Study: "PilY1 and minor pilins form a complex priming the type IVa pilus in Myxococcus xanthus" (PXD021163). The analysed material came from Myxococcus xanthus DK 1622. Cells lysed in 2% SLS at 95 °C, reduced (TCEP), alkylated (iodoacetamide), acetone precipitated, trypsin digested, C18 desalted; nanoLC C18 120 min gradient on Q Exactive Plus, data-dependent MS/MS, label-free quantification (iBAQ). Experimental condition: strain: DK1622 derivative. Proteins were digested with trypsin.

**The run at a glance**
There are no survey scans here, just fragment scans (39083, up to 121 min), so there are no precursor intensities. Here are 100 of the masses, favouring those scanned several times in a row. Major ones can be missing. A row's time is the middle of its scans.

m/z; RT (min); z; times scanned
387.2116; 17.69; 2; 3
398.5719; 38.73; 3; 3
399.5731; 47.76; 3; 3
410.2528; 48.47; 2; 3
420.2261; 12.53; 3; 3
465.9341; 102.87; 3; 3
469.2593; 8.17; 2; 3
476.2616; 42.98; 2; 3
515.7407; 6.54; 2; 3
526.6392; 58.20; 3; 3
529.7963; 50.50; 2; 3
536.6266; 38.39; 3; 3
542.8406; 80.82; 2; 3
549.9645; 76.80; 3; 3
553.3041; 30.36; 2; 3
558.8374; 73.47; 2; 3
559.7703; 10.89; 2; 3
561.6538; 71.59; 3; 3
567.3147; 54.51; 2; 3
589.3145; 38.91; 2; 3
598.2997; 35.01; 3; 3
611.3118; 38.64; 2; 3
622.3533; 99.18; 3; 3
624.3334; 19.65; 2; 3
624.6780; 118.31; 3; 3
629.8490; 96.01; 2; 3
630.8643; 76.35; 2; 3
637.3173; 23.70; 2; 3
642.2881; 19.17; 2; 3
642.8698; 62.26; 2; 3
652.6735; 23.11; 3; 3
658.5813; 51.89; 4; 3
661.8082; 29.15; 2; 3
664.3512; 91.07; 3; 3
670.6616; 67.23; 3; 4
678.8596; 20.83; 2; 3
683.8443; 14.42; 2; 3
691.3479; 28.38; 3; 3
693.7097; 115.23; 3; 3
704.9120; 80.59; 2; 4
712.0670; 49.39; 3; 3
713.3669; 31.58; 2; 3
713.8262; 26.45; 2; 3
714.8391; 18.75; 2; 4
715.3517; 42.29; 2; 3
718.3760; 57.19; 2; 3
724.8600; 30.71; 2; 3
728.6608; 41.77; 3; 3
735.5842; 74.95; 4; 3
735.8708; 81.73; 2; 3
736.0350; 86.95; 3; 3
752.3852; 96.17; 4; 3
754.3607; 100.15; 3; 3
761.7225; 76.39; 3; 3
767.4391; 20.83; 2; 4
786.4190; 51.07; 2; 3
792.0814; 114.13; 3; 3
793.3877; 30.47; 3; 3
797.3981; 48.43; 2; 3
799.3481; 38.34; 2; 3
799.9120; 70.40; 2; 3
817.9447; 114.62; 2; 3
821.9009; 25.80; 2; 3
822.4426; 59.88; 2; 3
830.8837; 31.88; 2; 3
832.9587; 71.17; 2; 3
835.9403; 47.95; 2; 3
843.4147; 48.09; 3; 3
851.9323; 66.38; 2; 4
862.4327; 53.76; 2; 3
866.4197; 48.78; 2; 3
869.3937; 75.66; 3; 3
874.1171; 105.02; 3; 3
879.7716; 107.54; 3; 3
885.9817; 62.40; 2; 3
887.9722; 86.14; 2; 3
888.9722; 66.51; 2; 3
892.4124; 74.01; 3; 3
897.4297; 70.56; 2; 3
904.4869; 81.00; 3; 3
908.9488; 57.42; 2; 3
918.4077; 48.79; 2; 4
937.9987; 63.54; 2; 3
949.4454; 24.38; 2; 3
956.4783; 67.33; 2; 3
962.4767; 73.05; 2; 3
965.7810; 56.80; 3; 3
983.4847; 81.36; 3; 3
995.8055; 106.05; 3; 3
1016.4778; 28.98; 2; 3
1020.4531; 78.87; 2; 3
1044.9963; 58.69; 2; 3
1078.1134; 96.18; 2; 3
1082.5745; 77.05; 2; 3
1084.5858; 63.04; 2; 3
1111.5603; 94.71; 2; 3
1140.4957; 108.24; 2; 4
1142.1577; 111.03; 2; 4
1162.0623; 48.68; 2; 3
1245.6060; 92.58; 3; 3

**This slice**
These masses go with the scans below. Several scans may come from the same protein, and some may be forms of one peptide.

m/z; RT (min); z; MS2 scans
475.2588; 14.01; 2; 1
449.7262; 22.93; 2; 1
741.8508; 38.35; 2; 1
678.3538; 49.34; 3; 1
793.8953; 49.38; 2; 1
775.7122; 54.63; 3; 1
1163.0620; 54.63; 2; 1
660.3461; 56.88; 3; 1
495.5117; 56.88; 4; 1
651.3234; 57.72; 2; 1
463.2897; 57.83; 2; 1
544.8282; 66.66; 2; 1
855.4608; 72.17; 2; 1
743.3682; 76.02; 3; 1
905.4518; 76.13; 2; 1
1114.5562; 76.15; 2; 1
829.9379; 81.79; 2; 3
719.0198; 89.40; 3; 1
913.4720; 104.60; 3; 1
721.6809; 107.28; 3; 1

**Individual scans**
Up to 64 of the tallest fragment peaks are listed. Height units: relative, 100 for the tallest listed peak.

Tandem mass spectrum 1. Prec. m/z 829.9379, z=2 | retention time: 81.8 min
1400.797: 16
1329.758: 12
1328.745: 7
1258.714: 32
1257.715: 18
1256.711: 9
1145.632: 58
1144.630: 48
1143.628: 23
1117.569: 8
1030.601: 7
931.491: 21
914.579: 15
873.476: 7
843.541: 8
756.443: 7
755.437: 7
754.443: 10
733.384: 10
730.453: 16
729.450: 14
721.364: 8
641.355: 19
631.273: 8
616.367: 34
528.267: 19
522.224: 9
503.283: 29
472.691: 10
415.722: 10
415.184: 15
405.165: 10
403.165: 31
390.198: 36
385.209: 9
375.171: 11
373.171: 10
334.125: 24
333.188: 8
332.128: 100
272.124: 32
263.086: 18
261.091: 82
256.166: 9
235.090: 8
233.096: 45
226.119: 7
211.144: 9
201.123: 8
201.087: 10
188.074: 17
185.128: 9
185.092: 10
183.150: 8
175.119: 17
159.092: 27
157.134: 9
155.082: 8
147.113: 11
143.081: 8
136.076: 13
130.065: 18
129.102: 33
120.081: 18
Ions assigned: -
Candidate: no peptide assigned
Part of the spectrum fits: MEAALNDALILINEK [z=2] - y1 147.113, b2 261.091, b3 332.128, y3 390.198, b4 403.165, y4 503.283, y5 616.367, y6 729.450

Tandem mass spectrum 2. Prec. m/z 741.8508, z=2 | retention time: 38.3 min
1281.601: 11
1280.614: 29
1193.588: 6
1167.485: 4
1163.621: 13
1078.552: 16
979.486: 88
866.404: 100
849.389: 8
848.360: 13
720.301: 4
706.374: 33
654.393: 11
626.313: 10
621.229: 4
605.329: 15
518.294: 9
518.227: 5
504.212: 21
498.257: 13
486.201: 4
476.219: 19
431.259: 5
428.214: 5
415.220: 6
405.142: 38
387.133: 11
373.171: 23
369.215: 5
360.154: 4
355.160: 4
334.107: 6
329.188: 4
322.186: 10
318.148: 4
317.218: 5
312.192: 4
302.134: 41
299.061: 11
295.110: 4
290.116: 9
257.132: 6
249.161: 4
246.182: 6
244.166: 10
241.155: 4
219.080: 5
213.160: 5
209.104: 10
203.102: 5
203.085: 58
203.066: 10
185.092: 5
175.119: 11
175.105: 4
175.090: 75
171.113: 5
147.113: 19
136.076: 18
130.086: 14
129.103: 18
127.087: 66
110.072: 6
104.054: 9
Ions assigned:
  147.113 y1 +K
  246.182 y2 +V
  317.218 y3 +A
  431.259 y4 +N
  518.294 y5 +S
  605.329 y6 +S
  706.374 y7 +T
  866.404 y8 +C[+57.0215]
  979.486 y9 +I
  1078.552 y10 +V
  1193.588 y11 +D
  1280.614 y12 +S
  203.085 b2 +AM
  290.116 b3 +S
  405.142 b4 +D
  504.212 b5 +V
  129.103 y1-H2O
  130.086 y1-NH3
  387.133 b4-H2O
  486.201 b5-H2O
  175.090 a2
  476.219 a5
  171.113 internal AV
  203.066 internal SD
  213.160 internal VI
  219.080 internal MS
  302.134 internal SDV
  334.107 internal MSD
  360.154 internal SSNA
  415.220 internal SDVI
  104.054 imm. M
Candidate: AMSDVIC[+57.0215]TSSNAVK - 0.99

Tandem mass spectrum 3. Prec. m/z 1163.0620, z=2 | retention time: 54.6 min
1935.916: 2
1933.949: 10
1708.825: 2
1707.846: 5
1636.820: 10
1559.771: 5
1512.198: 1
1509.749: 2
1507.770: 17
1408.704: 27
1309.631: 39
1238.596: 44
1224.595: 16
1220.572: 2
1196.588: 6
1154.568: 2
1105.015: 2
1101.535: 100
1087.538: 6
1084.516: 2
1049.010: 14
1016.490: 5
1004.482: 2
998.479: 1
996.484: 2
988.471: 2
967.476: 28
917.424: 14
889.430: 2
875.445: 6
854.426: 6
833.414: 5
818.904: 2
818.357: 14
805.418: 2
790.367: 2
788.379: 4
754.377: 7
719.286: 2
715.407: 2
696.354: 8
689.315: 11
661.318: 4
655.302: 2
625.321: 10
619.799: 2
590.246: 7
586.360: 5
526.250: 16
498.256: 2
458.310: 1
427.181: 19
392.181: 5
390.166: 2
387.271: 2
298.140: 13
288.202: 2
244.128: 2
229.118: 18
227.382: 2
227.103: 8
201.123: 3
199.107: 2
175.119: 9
Ions assigned:
  175.119 y1 +R
  288.202 y2 +L
  387.271 y3 +V
  458.310 y4 +A
  586.360 y5 +Q
  715.407 y6 +E
  875.445 y7 +C[+57.0215]
  1004.482 y8 +E
  1101.535 y9 +P
  1238.596 y10 +H
  619.799 y10++
  1309.631 y11 +A
  1408.704 y12 +V
  1507.770 y13 +V
  754.377 y13++
  1636.820 y14 +E
  818.904 y14++
  1707.846 y15 +A
  854.426 y15++
  1933.949 y17 +PE
  967.476 y17++
  1049.010 y18++ +Y
  229.118 b2 +VE
  392.181 b3 +Y
  689.315 b6 +PEA
  818.357 b7 +E
  917.424 b8 +V
  1016.490 b9 +V
  1087.538 b10 +A
  1224.595 b11 +H
  661.318 b12++ +P
  1084.516 y9-NH3
  1220.572 y10-H2O
  1105.015 y19-NH3++
  998.479 b9-H2O
  201.123 a2
  790.367 a7
  889.430 a8
  1196.588 a11
  199.107 internal PE-CO
  227.103 internal PE
  298.140 internal PEA
  390.166 internal EYP
  427.181 internal PEAE
  526.250 internal PEAEV
  625.321 internal PEAEVV
Candidate: VEYPEAEVVAHPEC[+57.0215]EQAVLR - 0.99

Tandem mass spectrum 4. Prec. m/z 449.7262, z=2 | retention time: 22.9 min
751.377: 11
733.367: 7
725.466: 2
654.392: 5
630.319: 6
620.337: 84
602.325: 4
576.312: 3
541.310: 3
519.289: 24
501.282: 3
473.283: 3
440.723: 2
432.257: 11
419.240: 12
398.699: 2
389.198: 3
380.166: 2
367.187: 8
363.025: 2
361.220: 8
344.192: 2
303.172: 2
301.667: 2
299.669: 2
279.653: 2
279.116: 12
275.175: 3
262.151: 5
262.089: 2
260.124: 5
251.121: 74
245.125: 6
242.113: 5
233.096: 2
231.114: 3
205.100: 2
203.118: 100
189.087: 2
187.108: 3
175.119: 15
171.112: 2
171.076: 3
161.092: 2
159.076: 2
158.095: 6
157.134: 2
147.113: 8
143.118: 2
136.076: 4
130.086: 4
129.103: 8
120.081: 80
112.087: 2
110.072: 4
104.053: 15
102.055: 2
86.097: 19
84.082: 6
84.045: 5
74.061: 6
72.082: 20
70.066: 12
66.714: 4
Ions assigned:
  175.119 y1 +R
  262.151 y2 +S
  361.220 y3 +V
  432.257 y4 +A
  519.289 y5 +S
  620.337 y6 +T
  751.377 y7 +M
  279.116 b2 +FM
  380.166 b3 +T
  245.125 y2-NH3
  344.192 y3-NH3
  501.282 y5-H2O
  602.325 y6-H2O
  301.667 y6-H2O++
  733.367 y7-H2O
  367.187 y7-H2O++
  251.121 a2
  440.723 p-H2O++
  143.118 internal AV-CO
  159.076 internal SA
  161.092 internal TS-CO
  171.076 internal TS-H2O
  171.112 internal AV
  187.108 internal VS
  189.087 internal TS
  205.100 internal MT-CO
  233.096 internal MT
  242.113 internal TSA-H2O
  260.124 internal TSA
  72.082 imm. V
  74.061 imm. T
  104.053 imm. M
  112.087 imm. R-NH3
  120.081 imm. F
Candidate: FMTSAVSR - 0.99

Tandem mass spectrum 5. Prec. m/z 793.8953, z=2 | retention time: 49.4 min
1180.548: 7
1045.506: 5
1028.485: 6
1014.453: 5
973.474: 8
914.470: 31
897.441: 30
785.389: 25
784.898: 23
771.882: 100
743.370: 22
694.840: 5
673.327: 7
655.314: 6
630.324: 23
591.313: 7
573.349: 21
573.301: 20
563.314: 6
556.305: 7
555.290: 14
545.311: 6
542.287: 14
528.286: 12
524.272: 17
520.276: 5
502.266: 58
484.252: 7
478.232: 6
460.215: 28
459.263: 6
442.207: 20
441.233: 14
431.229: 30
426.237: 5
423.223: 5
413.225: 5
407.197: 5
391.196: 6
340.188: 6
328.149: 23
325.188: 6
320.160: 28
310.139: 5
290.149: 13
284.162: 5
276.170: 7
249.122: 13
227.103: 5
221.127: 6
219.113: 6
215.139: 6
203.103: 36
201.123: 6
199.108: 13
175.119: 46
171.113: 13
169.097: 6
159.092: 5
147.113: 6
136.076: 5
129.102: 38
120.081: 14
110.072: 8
Ions assigned:
  175.119 y1 +R
  573.349 y4 +LRE
  914.470 y7 +PED
  1045.506 y8 +M
  630.324 y10++ +LT
  694.840 y11++ +E
  743.370 y12++ +P
  199.108 b2 +TP
  328.149 b3 +E
  441.233 b4 +L
  542.287 b5 +T
  673.327 b6 +M
  1014.453 b9 +PED
  897.441 y7-NH3
  1028.485 y8-NH3
  310.139 b3-H2O
  423.223 b4-H2O
  524.272 b5-H2O
  655.314 b6-H2O
  171.113 a2
  784.898 p-H2O++
  785.389 p-NH3++
  340.188 internal PEL
Candidate: TPELTMPEDLRER - 0.99

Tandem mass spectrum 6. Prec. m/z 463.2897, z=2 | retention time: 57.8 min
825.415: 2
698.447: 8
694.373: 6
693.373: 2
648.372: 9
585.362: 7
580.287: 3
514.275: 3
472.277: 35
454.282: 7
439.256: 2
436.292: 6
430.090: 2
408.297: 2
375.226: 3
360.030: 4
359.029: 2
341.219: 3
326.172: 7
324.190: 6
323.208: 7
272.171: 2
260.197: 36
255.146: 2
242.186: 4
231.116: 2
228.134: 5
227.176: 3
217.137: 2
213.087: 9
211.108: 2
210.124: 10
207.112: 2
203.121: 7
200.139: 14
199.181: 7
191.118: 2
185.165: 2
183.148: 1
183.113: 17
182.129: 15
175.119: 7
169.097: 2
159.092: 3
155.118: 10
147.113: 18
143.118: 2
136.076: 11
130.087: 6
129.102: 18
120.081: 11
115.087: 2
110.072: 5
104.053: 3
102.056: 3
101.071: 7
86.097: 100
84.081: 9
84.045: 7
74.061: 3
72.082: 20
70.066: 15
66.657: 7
Ions assigned:
  147.113 y1 +K
  260.197 y2 +L
  375.226 y3 +D
  472.277 y4 +P
  585.362 y5 +L
  698.447 y6 +L
  228.134 b2 +QV
  341.219 b3 +L
  129.102 y1-H2O
  130.087 y1-NH3
  242.186 y2-H2O
  210.124 b2-H2O
  211.108 b2-NH3
  323.208 b3-H2O
  324.190 b3-NH3
  436.292 b4-H2O
  648.372 b6-H2O
  101.071 a1
  200.139 a2
  454.282 p-H2O++
  199.181 internal LL-CO
  213.087 internal PD
  227.176 internal LL
  326.172 internal LPD
  439.256 internal LLPD
  70.066 imm. P
  72.082 imm. V
  84.045 imm. Q-NH3
  84.081 imm. K-NH3
  86.097 imm. L/I
Candidate: QVLLPDLK - 0.99

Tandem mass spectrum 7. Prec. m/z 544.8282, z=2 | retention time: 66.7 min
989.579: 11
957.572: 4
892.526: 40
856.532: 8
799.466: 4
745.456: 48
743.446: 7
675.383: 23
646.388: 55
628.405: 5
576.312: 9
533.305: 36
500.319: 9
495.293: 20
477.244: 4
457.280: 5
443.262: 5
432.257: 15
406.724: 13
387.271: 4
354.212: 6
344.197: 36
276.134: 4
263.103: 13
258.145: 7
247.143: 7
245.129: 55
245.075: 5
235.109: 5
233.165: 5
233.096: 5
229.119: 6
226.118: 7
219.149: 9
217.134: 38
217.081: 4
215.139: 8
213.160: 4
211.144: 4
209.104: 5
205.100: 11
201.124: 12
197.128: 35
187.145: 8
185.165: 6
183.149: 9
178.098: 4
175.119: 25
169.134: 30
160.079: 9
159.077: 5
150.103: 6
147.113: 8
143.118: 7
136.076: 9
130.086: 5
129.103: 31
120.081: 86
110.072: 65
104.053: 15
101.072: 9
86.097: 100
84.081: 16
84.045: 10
Ions assigned:
  175.119 y1 +R
  432.257 y4 +GSI
  533.305 y5 +T
  646.388 y6 +L
  745.456 y7 +V
  892.526 y8 +F
  989.579 y9 +P
  495.293 y9++
  197.128 b2 +VP
  344.197 b3 +F
  443.262 b4 +V
  169.134 a2
  159.077 internal TG
  185.165 internal VL-CO
  187.145 internal LT-CO
  201.124 internal SI
  213.160 internal VL
  215.139 internal LT
  217.134 internal PF-CO
  219.149 internal FV-CO
  245.129 internal PF
  247.143 internal FV
  258.145 internal GSI
  457.280 internal PFVL
  86.097 imm. L/I
  120.081 imm. F
Candidate: VPFVLTGSIR - 0.99

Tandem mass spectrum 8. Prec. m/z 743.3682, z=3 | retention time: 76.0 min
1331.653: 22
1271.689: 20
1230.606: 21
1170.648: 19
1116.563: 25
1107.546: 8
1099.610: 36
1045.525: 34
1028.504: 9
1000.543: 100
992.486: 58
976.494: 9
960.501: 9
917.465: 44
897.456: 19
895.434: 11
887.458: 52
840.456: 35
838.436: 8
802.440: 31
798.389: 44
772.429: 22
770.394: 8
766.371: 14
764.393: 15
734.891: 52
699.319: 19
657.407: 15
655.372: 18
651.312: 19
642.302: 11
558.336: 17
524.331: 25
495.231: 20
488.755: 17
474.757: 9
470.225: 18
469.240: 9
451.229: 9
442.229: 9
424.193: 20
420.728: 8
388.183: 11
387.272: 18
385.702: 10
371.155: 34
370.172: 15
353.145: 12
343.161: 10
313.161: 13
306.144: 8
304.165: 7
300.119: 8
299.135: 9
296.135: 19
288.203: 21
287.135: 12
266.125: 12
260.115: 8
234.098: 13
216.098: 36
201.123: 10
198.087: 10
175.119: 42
Ions assigned:
  175.119 y1 +R
  288.203 y2 +L
  387.272 y3 +V
  524.331 y4 +H
  655.372 y5 +M
  802.440 y6 +F
  917.465 y7 +D
  1045.525 y8 +Q
  1116.563 y9 +A
  1230.606 y10 +N
  1331.653 y11 +T
  296.135 b3 +GTH
  424.193 b4 +Q
  495.231 b5 +A
  642.302 b6 +F
  699.319 b7 +G
  798.389 b8 +V
  897.456 b9 +V
  1028.504 y8-NH3
  770.394 a8
  287.135 internal TNA
  304.165 internal FGV
Candidate: GTHQAFGVVTNAQDFMHVLR - 0.90

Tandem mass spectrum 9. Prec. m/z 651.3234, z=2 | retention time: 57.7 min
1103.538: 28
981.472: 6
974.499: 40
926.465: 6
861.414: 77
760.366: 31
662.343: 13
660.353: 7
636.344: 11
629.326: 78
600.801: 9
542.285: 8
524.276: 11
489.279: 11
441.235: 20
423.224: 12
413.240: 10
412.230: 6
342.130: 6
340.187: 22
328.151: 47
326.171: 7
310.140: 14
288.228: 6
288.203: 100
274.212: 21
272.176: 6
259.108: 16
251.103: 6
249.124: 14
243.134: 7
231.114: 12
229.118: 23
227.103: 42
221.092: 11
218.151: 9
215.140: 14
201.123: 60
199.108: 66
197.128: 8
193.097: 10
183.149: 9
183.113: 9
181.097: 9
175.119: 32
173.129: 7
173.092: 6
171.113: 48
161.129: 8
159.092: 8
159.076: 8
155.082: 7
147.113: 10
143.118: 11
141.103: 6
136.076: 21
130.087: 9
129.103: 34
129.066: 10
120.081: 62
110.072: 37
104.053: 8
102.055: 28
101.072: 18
Compared with scan 5, the neutral mass is about 285.14 Da lighter. The peaks in common include that scan's b2, b3, b4, b5 and y1. Shifted by that mass, divided by the ion's charge: that scan's y4 to 288.203 (y2 here), y7 to 629.326 (y5 here), y8 to 760.366 (y6 here), y12++ to 600.801 (y10++ here).
Ions assigned:
  175.119 y1 +R
  288.203 y2 +L
  629.326 y5 +PED
  760.366 y6 +M
  861.414 y7 +T
  974.499 y8 +L
  1103.538 y9 +E
  600.801 y10++ +P
  199.108 b2 +TP
  328.151 b3 +E
  441.235 b4 +L
  542.285 b5 +T
  181.097 b2-H2O
  310.140 b3-H2O
  423.224 b4-H2O
  524.276 b5-H2O
  171.113 a2
  413.240 a4
  197.128 internal LT-H2O
  201.123 internal DL-CO
  215.140 internal LT
  227.103 internal PE
  229.118 internal DL
  243.134 internal EL
  340.187 internal PEL
  342.130 internal PED
  102.055 imm. E
  104.053 imm. M
Candidate: TPELTMPEDLR - 0.99

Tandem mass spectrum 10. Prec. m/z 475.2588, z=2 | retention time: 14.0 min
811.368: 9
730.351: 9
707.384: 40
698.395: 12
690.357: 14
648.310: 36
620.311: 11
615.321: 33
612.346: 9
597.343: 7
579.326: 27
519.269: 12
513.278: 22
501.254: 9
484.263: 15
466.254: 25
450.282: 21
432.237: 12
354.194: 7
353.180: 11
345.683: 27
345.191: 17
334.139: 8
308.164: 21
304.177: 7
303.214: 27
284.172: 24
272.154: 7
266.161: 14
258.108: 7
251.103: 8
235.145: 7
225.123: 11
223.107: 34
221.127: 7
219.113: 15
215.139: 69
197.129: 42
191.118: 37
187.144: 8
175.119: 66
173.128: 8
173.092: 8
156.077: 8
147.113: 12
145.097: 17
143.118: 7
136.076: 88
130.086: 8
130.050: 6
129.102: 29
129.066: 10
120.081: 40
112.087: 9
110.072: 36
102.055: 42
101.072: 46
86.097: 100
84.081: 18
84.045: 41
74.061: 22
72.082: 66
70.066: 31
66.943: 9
Ions assigned:
  175.119 y1 +R
  303.214 y2 +K
  450.282 y3 +F
  579.326 y4 +E
  707.384 y5 +Q
  354.194 y5++
  690.357 y5-NH3
  345.191 y5-H2O++
  345.683 y5-NH3++
  225.123 b2-H2O
  353.180 b3-H2O
  102.055 a1
  215.139 a2
  466.254 p-H2O++
  84.045 imm. E-H2O
  84.081 imm. K-NH3
  86.097 imm. L/I
  101.072 imm. Q
  112.087 imm. R-NH3
  120.081 imm. F
Candidate: EIQEFKR - 0.99

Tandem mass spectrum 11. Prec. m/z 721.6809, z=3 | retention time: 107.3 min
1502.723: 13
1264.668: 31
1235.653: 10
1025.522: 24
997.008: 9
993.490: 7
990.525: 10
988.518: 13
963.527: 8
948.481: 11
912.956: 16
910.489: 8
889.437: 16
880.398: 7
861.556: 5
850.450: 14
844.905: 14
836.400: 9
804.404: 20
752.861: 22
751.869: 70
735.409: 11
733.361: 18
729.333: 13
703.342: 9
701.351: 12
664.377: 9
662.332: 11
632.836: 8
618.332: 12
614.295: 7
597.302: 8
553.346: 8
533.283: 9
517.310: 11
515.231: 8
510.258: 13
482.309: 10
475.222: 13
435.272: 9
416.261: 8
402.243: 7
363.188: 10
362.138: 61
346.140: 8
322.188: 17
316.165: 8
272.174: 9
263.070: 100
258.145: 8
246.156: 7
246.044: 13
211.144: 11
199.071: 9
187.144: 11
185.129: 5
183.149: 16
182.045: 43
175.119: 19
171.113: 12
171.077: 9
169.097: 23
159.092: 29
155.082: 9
Ions assigned:
  363.188 y3 +SEK
  510.258 y4 +F
  889.437 y7 +HEI
  988.518 y8 +V
  703.342 y12++
  1502.723 y13 +P
  751.869 y13++
  844.905 y14++ +W
  263.070 b2 +DM[+15.9949]
  362.138 b3 +V
  475.222 b4 +L
  258.145 y2-H2O
  836.400 y14-NH3++
  199.071 b2-CH4SO
  597.302 b5-CH4SO
  515.231 internal PGSC[+57.0215]I
  614.295 internal PGSC[+57.0215]IV
  159.092 imm. W
Candidate: DM[+15.9949]VLWPGSC[+57.0215]IVHEIFSEK - 0.99

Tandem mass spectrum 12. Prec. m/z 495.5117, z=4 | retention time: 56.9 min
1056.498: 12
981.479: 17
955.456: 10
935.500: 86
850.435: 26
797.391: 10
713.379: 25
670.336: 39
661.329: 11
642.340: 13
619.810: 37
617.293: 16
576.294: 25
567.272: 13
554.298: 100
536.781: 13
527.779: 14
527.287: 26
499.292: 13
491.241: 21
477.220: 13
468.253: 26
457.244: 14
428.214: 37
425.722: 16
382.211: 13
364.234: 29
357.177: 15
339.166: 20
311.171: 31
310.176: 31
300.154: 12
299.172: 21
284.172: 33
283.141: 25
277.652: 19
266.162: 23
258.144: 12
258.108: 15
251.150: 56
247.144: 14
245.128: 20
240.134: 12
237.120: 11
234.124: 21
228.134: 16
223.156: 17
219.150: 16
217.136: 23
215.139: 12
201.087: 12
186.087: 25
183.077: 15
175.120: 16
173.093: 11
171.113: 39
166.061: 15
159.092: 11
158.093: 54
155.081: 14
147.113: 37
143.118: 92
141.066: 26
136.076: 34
Ions assigned:
  147.113 y1 +K
  284.172 y2 +H
  642.340 y5 +C[+57.0215]VV
  713.379 y6 +A
  850.435 y7 +H
  425.722 y7++
  981.479 y8 +M
  491.241 y8++
  576.294 y10++ +GI
  619.810 y11++ +S
  670.336 y12++ +T
  171.113 b2 +AV
  300.154 b3 +E
  428.214 b5 +AG
  527.287 b6 +V
  266.162 y2-H2O
  661.329 y12-H2O++
  143.118 a2
  499.292 a6
  228.134 internal AGV
  240.134 internal SGI-H2O
  258.108 internal EAG
  258.144 internal SGI
  357.177 internal VEAG
Candidate: AVEAGVITSGIMHAC[+57.0215]VVHK - 0.99
Likely interfering peptide: NALLHPGQVPFYK [z=3] - b2 186.087, b3 299.172, y2 310.176, y3 457.244, y4 554.298, y8 935.500

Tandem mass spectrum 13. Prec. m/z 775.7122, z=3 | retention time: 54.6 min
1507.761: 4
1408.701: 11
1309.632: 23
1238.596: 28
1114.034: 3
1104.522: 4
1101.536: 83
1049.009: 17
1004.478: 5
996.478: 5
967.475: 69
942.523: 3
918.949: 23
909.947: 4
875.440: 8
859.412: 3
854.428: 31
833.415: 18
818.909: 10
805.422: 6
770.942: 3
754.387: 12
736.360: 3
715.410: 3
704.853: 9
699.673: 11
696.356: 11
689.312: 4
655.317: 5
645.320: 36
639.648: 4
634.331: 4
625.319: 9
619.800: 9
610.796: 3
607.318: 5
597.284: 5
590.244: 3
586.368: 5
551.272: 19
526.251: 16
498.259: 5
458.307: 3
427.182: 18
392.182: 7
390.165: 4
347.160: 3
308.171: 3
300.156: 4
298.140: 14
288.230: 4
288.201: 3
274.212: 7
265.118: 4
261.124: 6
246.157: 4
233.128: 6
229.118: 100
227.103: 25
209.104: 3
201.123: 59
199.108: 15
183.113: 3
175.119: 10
The same neutral mass as scan 3, in a different charge state and at about the same time. The peaks in common include scan 3's y11, y12, y13, y13++, y14++, y15++, y17++ and y18++.
Ions assigned:
  175.119 y1 +R
  288.201 y2 +L
  458.307 y4 +AV
  586.368 y5 +Q
  715.410 y6 +E
  875.440 y7 +C[+57.0215]
  1004.478 y8 +E
  1101.536 y9 +P
  551.272 y9++
  1238.596 y10 +H
  619.800 y10++
  1309.632 y11 +A
  655.317 y11++
  1408.701 y12 +V
  704.853 y12++
  1507.761 y13 +V
  754.387 y13++
  818.909 y14++ +E
  854.428 y15++ +A
  918.949 y16++ +E
  967.475 y17++ +P
  645.320 y17+++
  1049.009 y18++ +Y
  699.673 y18+++
  229.118 b2 +VE
  392.182 b3 +Y
  689.312 b6 +PEA
  610.796 y10-H2O++
  909.947 y16-H2O++
  1104.522 y19-H2O++
  201.123 a2
  199.108 internal PE-CO
  209.104 internal AH
  227.103 internal PE
  233.128 internal YP-CO
  261.124 internal YP
  298.140 internal PEA
  300.156 internal AEV
  308.171 internal VAH
  390.165 internal EYP
  427.182 internal PEAE
  526.251 internal PEAEV
  625.319 internal PEAEVV
Candidate: VEYPEAEVVAHPEC[+57.0215]EQAVLR - 0.99

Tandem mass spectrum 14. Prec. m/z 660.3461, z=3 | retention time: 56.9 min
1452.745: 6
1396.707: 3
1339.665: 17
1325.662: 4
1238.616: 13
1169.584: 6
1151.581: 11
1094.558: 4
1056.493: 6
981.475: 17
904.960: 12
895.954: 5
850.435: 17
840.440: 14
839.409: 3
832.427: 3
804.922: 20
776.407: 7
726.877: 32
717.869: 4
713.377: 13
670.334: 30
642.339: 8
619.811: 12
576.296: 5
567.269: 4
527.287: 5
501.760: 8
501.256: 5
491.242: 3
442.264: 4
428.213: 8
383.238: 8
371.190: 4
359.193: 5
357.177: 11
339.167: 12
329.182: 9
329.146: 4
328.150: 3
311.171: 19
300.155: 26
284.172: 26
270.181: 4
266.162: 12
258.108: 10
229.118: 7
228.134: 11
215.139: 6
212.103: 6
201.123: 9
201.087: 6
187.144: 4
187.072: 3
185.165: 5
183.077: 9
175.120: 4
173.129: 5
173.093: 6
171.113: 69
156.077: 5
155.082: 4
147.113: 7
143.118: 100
Same neutral mass as scan 12, in a different charge state and at about the same time. Recurring here: that scan's y5, y6, y7, y8, y8++, y10++, y11++ and y12++.
Ions assigned:
  147.113 y1 +K
  284.172 y2 +H
  383.238 y3 +V
  642.339 y5 +C[+57.0215]V
  713.377 y6 +A
  850.435 y7 +H
  981.475 y8 +M
  491.242 y8++
  1094.558 y9 +I
  1151.581 y10 +G
  576.296 y10++
  1238.616 y11 +S
  619.811 y11++
  1339.665 y12 +T
  670.334 y12++
  1452.745 y13 +I
  726.877 y13++
  776.407 y14++ +V
  804.922 y15++ +G
  840.440 y16++ +A
  904.960 y17++ +E
  171.113 b2 +AV
  300.155 b3 +E
  371.190 b4 +A
  428.213 b5 +G
  527.287 b6 +V
  266.162 y2-H2O
  717.869 y13-H2O++
  895.954 y17-H2O++
  143.118 a2
  173.093 internal EA-CO
  183.077 internal EA-H2O
  187.144 internal IT-CO
  201.087 internal EA
  201.123 internal VE-CO
  215.139 internal IT
  228.134 internal AGV
  229.118 internal VE
  258.108 internal EAG
  270.181 internal GVI
  357.177 internal VEAG
  359.193 internal ITSG
Candidate: AVEAGVITSGIMHAC[+57.0215]VVHK - 0.99

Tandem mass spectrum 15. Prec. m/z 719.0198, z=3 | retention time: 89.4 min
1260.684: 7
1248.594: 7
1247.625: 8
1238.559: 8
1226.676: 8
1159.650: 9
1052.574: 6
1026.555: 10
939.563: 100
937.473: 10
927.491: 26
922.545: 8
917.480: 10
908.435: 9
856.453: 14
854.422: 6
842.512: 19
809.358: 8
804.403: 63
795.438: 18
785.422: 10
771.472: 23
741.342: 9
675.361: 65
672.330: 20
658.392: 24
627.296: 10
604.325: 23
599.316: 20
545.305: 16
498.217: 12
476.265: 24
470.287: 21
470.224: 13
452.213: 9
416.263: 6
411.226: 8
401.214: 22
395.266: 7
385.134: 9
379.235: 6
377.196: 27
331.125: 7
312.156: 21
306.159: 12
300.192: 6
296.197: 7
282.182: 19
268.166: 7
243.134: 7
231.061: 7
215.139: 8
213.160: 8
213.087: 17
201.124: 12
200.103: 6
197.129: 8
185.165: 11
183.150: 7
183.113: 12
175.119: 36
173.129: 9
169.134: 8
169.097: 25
Ions assigned:
  175.119 y1 +R
  306.159 y2 +M
  377.196 y3 +A
  476.265 y4 +V
  604.325 y5 +Q
  675.361 y6 +A
  804.403 y7 +E
  917.480 y8 +L
  231.061 b2 +DD
  385.134 b4 +GP
  498.217 b5 +L
  809.358 b8 +PDV
  908.435 b9 +V
  1238.559 b12 +TDN
  470.224 a5
  268.166 internal GPL
  282.182 internal VVT-H2O
  300.192 internal VVT
  312.156 internal PDV
  331.125 internal TDN
  411.226 internal PDVV
  627.296 internal PDVVTD
Candidate: DDGPLPDVVTDNLEAQVAMR - 0.99
Likely interfering peptide: VTAGQAAPVVTGYPAILEQIR [z=3] - b2 201.124, y3 416.263, y4 545.305, b7 599.316, y5 658.392, y6 771.472, b9 795.438, y7 842.512, y8 939.563, b12 1052.574, y10 1159.650

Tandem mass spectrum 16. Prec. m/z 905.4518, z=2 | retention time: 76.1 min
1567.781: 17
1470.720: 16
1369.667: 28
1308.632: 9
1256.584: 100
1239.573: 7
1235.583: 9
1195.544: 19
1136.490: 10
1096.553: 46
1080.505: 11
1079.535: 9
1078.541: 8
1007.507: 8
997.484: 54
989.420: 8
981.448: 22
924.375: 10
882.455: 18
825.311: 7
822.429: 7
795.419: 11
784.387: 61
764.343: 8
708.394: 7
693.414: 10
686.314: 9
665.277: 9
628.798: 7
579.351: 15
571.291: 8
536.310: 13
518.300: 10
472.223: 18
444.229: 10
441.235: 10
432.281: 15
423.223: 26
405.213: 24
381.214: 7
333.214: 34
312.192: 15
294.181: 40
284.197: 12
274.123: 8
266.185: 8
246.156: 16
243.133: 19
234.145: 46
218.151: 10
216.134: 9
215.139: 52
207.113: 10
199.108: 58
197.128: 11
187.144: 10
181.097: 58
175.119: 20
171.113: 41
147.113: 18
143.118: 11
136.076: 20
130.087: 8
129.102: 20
Ions assigned:
  147.113 y1 +K
  234.145 y2 +S
  333.214 y3 +V
  432.281 y4 +V
  579.351 y5 +F
  708.394 y6 +E
  795.419 y7 +S
  882.455 y8 +S
  997.484 y9 +D
  1096.553 y10 +V
  1256.584 y11 +C[+57.0215]
  628.798 y11++
  1369.667 y12 +I
  1470.720 y13 +T
  1567.781 y14 +P
  784.387 y14++
  243.133 b2 +EL
  441.235 b4 +PT
  129.102 y1-H2O
  130.087 y1-NH3
  216.134 y2-H2O
  1078.541 y10-H2O
  1079.535 y10-NH3
  423.223 b4-H2O
  536.310 b5-H2O
  215.139 a2
  312.192 a3
  171.113 internal PT-CO
  181.097 internal PT-H2O
  199.108 internal PT
  274.123 internal IC[+57.0215]
  472.223 internal PTIC[+57.0215]
  571.291 internal PTIC[+57.0215]V
  686.314 internal PTIC[+57.0215]VD
Candidate: ELPTIC[+57.0215]VDSSEFVVSK - 0.99

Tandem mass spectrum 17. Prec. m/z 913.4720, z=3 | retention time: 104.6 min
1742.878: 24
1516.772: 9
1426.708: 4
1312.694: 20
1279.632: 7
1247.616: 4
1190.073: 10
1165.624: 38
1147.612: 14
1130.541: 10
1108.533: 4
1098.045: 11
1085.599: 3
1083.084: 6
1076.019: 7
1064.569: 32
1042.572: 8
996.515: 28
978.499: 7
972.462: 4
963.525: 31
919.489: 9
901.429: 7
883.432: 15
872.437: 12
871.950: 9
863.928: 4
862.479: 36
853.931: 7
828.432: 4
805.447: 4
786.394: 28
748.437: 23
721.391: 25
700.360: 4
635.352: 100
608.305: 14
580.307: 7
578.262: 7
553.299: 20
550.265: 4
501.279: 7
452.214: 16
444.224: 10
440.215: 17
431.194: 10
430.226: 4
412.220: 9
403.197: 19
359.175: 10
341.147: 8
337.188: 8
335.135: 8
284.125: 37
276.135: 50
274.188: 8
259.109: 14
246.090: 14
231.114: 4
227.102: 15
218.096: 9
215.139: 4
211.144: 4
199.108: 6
Ions assigned:
  274.188 y2 +VR
  635.352 y5 +PTY
  748.437 y6 +L
  862.479 y7 +N
  963.525 y8 +T
  1064.569 y9 +T
  1165.624 y10 +T
  1312.694 y11 +F
  1516.772 y13 +GF
  1742.878 y15 +PE
  871.950 y15++
  276.135 b2 +FQ
  444.224 b4 +PA
  883.432 b9
  996.515 b10 +L
  1279.632 b13 +PEG
  1426.708 b14 +F
  1147.612 y10-H2O
  259.109 b2-NH3
  978.499 b10-H2O
  199.108 internal PT
  211.144 internal LP
  227.102 internal PE
  284.125 internal PAD
  337.188 internal PAPA
  341.147 internal PADG
  431.194 internal PEGF
  440.215 internal PADGV
  452.214 internal PAPAD
  553.299 internal PADGVL
  578.262 internal PEGFF
Candidate: FQPAPADGVLPEGFFTTTNLPTYVR - 0.90

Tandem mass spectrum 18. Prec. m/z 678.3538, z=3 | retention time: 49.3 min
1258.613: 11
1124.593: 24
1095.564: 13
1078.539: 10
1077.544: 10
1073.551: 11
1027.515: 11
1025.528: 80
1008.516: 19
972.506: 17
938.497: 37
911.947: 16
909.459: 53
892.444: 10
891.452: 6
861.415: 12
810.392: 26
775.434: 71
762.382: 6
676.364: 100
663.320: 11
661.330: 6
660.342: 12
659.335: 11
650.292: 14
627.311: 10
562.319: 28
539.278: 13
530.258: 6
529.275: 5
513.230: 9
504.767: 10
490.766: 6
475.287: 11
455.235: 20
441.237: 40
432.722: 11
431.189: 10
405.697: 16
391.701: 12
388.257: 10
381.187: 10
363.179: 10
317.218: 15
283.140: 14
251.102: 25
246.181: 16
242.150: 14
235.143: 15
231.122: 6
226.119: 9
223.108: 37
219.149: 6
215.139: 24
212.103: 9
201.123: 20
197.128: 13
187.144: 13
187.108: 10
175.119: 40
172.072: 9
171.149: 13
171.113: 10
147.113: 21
Ions assigned:
  147.113 y1 +K
  246.181 y2 +V
  317.218 y3 +A
  388.257 y4 +A
  475.287 y5 +S
  562.319 y6 +S
  676.364 y7 +N
  775.434 y8 +V
  938.497 y9 +Y
  1025.528 y10 +S
  1124.593 y11 +V
  381.187 b3 +DKH
  663.320 b6 +PNA
  810.392 b7 +F
  405.697 b7++
  909.459 b8 +V
  455.235 b8++
  1008.516 b9 +V
  504.767 b9++
  1095.564 b10 +S
  1258.613 b11 +Y
  659.335 y7-NH3
  226.119 b2-H2O
  363.179 b3-H2O
  891.452 b8-H2O
  892.444 b8-NH3
  1077.544 b10-H2O
  1078.539 b10-NH3
  539.278 b10-H2O++
  171.113 internal AV
  187.108 internal VS
  212.103 internal PN
  223.108 internal SY-CO
  242.150 internal AAV
  251.102 internal SY
  283.140 internal PNA
  529.275 internal PNAFV
Candidate: DKHPNAFVVSYVNSSAAVK - 0.99

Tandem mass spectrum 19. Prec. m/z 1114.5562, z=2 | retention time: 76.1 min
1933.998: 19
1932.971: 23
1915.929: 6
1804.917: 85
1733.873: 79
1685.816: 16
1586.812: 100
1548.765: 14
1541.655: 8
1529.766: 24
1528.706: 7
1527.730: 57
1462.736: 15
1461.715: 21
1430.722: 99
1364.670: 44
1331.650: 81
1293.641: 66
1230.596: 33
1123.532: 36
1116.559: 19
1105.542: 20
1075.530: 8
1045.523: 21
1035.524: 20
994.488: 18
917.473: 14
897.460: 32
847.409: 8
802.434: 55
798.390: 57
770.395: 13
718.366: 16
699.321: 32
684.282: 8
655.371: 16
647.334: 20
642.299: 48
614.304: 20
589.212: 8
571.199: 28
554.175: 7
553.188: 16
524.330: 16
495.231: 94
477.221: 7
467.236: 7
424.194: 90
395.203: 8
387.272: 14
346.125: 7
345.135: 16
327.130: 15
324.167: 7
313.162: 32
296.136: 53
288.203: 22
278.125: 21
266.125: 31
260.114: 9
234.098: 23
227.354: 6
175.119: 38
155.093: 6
The same neutral mass as scan 8, in a different charge state and at about the same time. Shared peaks include scan 8's y4, y5, y6, y7, y8, y9, y10 and y11.
Ions assigned:
  175.119 y1 +R
  288.203 y2 +L
  387.272 y3 +V
  524.330 y4 +H
  655.371 y5 +M
  802.434 y6 +F
  917.473 y7 +D
  1045.523 y8 +Q
  1116.559 y9 +A
  1230.596 y10 +N
  1331.650 y11 +T
  1430.722 y12 +V
  1586.812 y14 +GV
  1733.873 y15 +F
  1804.917 y16 +A
  1932.971 y17 +Q
  1035.524 y18++ +H
  296.136 b3 +GTH
  424.194 b4 +Q
  495.231 b5 +A
  642.299 b6 +F
  699.321 b7 +G
  798.390 b8 +V
  897.460 b9 +V
  278.125 b3-H2O
  477.221 b5-H2O
  1293.641 b13-H2O
  467.236 a5
  614.304 a6
  770.395 a8
  1105.542 p-H2O++
  266.125 internal HQ
Candidate: GTHQAFGVVTNAQDFMHVLR - 0.99
Likely interfering peptide: ENTEDIYAGIEFEAGTAAAEK [z=2] - b5 589.212, y7 647.334, y10 994.488, y11 1123.532, y14 1364.670, y15 1527.730

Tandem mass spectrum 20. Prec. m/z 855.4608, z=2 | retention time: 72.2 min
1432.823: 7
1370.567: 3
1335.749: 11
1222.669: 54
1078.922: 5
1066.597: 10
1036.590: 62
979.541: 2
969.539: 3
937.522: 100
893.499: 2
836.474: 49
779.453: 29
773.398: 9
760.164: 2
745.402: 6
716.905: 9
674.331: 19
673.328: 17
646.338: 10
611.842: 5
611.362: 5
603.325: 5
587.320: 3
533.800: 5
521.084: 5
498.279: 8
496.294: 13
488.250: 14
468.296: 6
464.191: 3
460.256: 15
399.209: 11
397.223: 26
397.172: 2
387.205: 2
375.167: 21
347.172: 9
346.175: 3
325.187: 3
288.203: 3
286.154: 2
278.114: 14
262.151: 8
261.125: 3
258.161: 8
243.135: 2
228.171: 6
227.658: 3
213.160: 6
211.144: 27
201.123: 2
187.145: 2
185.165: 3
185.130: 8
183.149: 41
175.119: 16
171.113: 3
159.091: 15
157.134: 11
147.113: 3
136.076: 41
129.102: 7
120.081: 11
Ions assigned:
  175.119 y1 +R
  262.151 y2 +S
  399.209 y3 +H
  498.279 y4 +V
  611.362 y5 +L
  779.453 y7 +PA
  836.474 y8 +G
  937.522 y9 +T
  1036.590 y10 +V
  1222.669 y11 +W
  611.842 y11++
  1335.749 y12 +I
  716.905 y13++ +P
  278.114 b3 +GGY
  375.167 b4 +P
  488.250 b5 +I
  674.331 b6 +W
  773.398 b7 +V
  460.256 y9-H2O++
  603.325 y11-NH3++
  347.172 a4
  646.338 a6
  745.402 a7
  157.134 internal AL-CO
  183.149 internal PI-CO
  185.130 internal AL
  185.165 internal LV-CO
  201.123 internal VT
  211.144 internal PI
  213.160 internal LV
  258.161 internal WV-CO
  261.125 internal YP
  286.154 internal WV
  387.205 internal WVT
  397.223 internal PIW
  496.294 internal PIWV
  136.076 imm. Y
  159.091 imm. W
Candidate: GGYPIWVTGPALVHSR - 0.99

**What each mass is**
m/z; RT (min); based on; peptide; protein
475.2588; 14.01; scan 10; EIQEFKR; nadA
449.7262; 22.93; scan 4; FMTSAVSR; LOR/SDH bifunctional enzyme conserved domain-containing protein (Q1DF81)
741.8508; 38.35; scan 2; AMSDVIC[+57.0215]TSSNAVK; nadA
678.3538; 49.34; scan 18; DKHPNAFVVSYVNSSAAVK; nadA
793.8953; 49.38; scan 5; TPELTMPEDLRER; nadA
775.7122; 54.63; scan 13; VEYPEAEVVAHPEC[+57.0215]EQAVLR; nadA
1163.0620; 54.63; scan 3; VEYPEAEVVAHPEC[+57.0215]EQAVLR; nadA
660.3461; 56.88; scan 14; AVEAGVITSGIMHAC[+57.0215]VVHK; LOR/SDH bifunctional enzyme conserved domain-containing protein (Q1DF81)
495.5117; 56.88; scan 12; AVEAGVITSGIMHAC[+57.0215]VVHK; LOR/SDH bifunctional enzyme conserved domain-containing protein (Q1DF81)
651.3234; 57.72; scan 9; TPELTMPEDLR; nadA
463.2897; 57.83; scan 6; QVLLPDLK; nadA
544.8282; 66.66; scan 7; VPFVLTGSIR; LOR/SDH bifunctional enzyme conserved domain-containing protein (Q1DF81)
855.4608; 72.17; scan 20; GGYPIWVTGPALVHSR; LOR/SDH bifunctional enzyme conserved domain-containing protein (Q1DF81)
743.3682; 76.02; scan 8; GTHQAFGVVTNAQDFMHVLR; LOR/SDH bifunctional enzyme conserved domain-containing protein (Q1DF81)
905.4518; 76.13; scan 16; ELPTIC[+57.0215]VDSSEFVVSK; LOR/SDH bifunctional enzyme conserved domain-containing protein (Q1DF81)
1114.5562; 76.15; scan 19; GTHQAFGVVTNAQDFMHVLR; LOR/SDH bifunctional enzyme conserved domain-containing protein (Q1DF81)
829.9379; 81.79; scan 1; not assigned; -
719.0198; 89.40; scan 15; DDGPLPDVVTDNLEAQVAMR; LOR/SDH bifunctional enzyme conserved domain-containing protein (Q1DF81)
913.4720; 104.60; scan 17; FQPAPADGVLPEGFFTTTNLPTYVR; LOR/SDH bifunctional enzyme conserved domain-containing protein (Q1DF81)
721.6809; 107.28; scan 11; DM[+15.9949]VLWPGSC[+57.0215]IVHEIFSEK; nadA

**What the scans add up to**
- Scans 2, 3, 5, 6, 9, 10, 11, 13 and 18: 8 peptides of Quinolinate synthase (nadA, Q1D951). These scans cover residues 10-16, 77-84, 103-135, 165-182, 189-208 and 285-297 of its 310 residues.
- Scans 4, 7, 8, 12, 14, 15, 16, 17, 19 and 20: 8 peptides of LOR/SDH bifunctional enzyme conserved domain-containing protein (MXAN_0421, Q1DF81). These scans cover residues 22-46, 114-121, 141-156, 225-273, 311-326 and 331-350 of its 371 residues.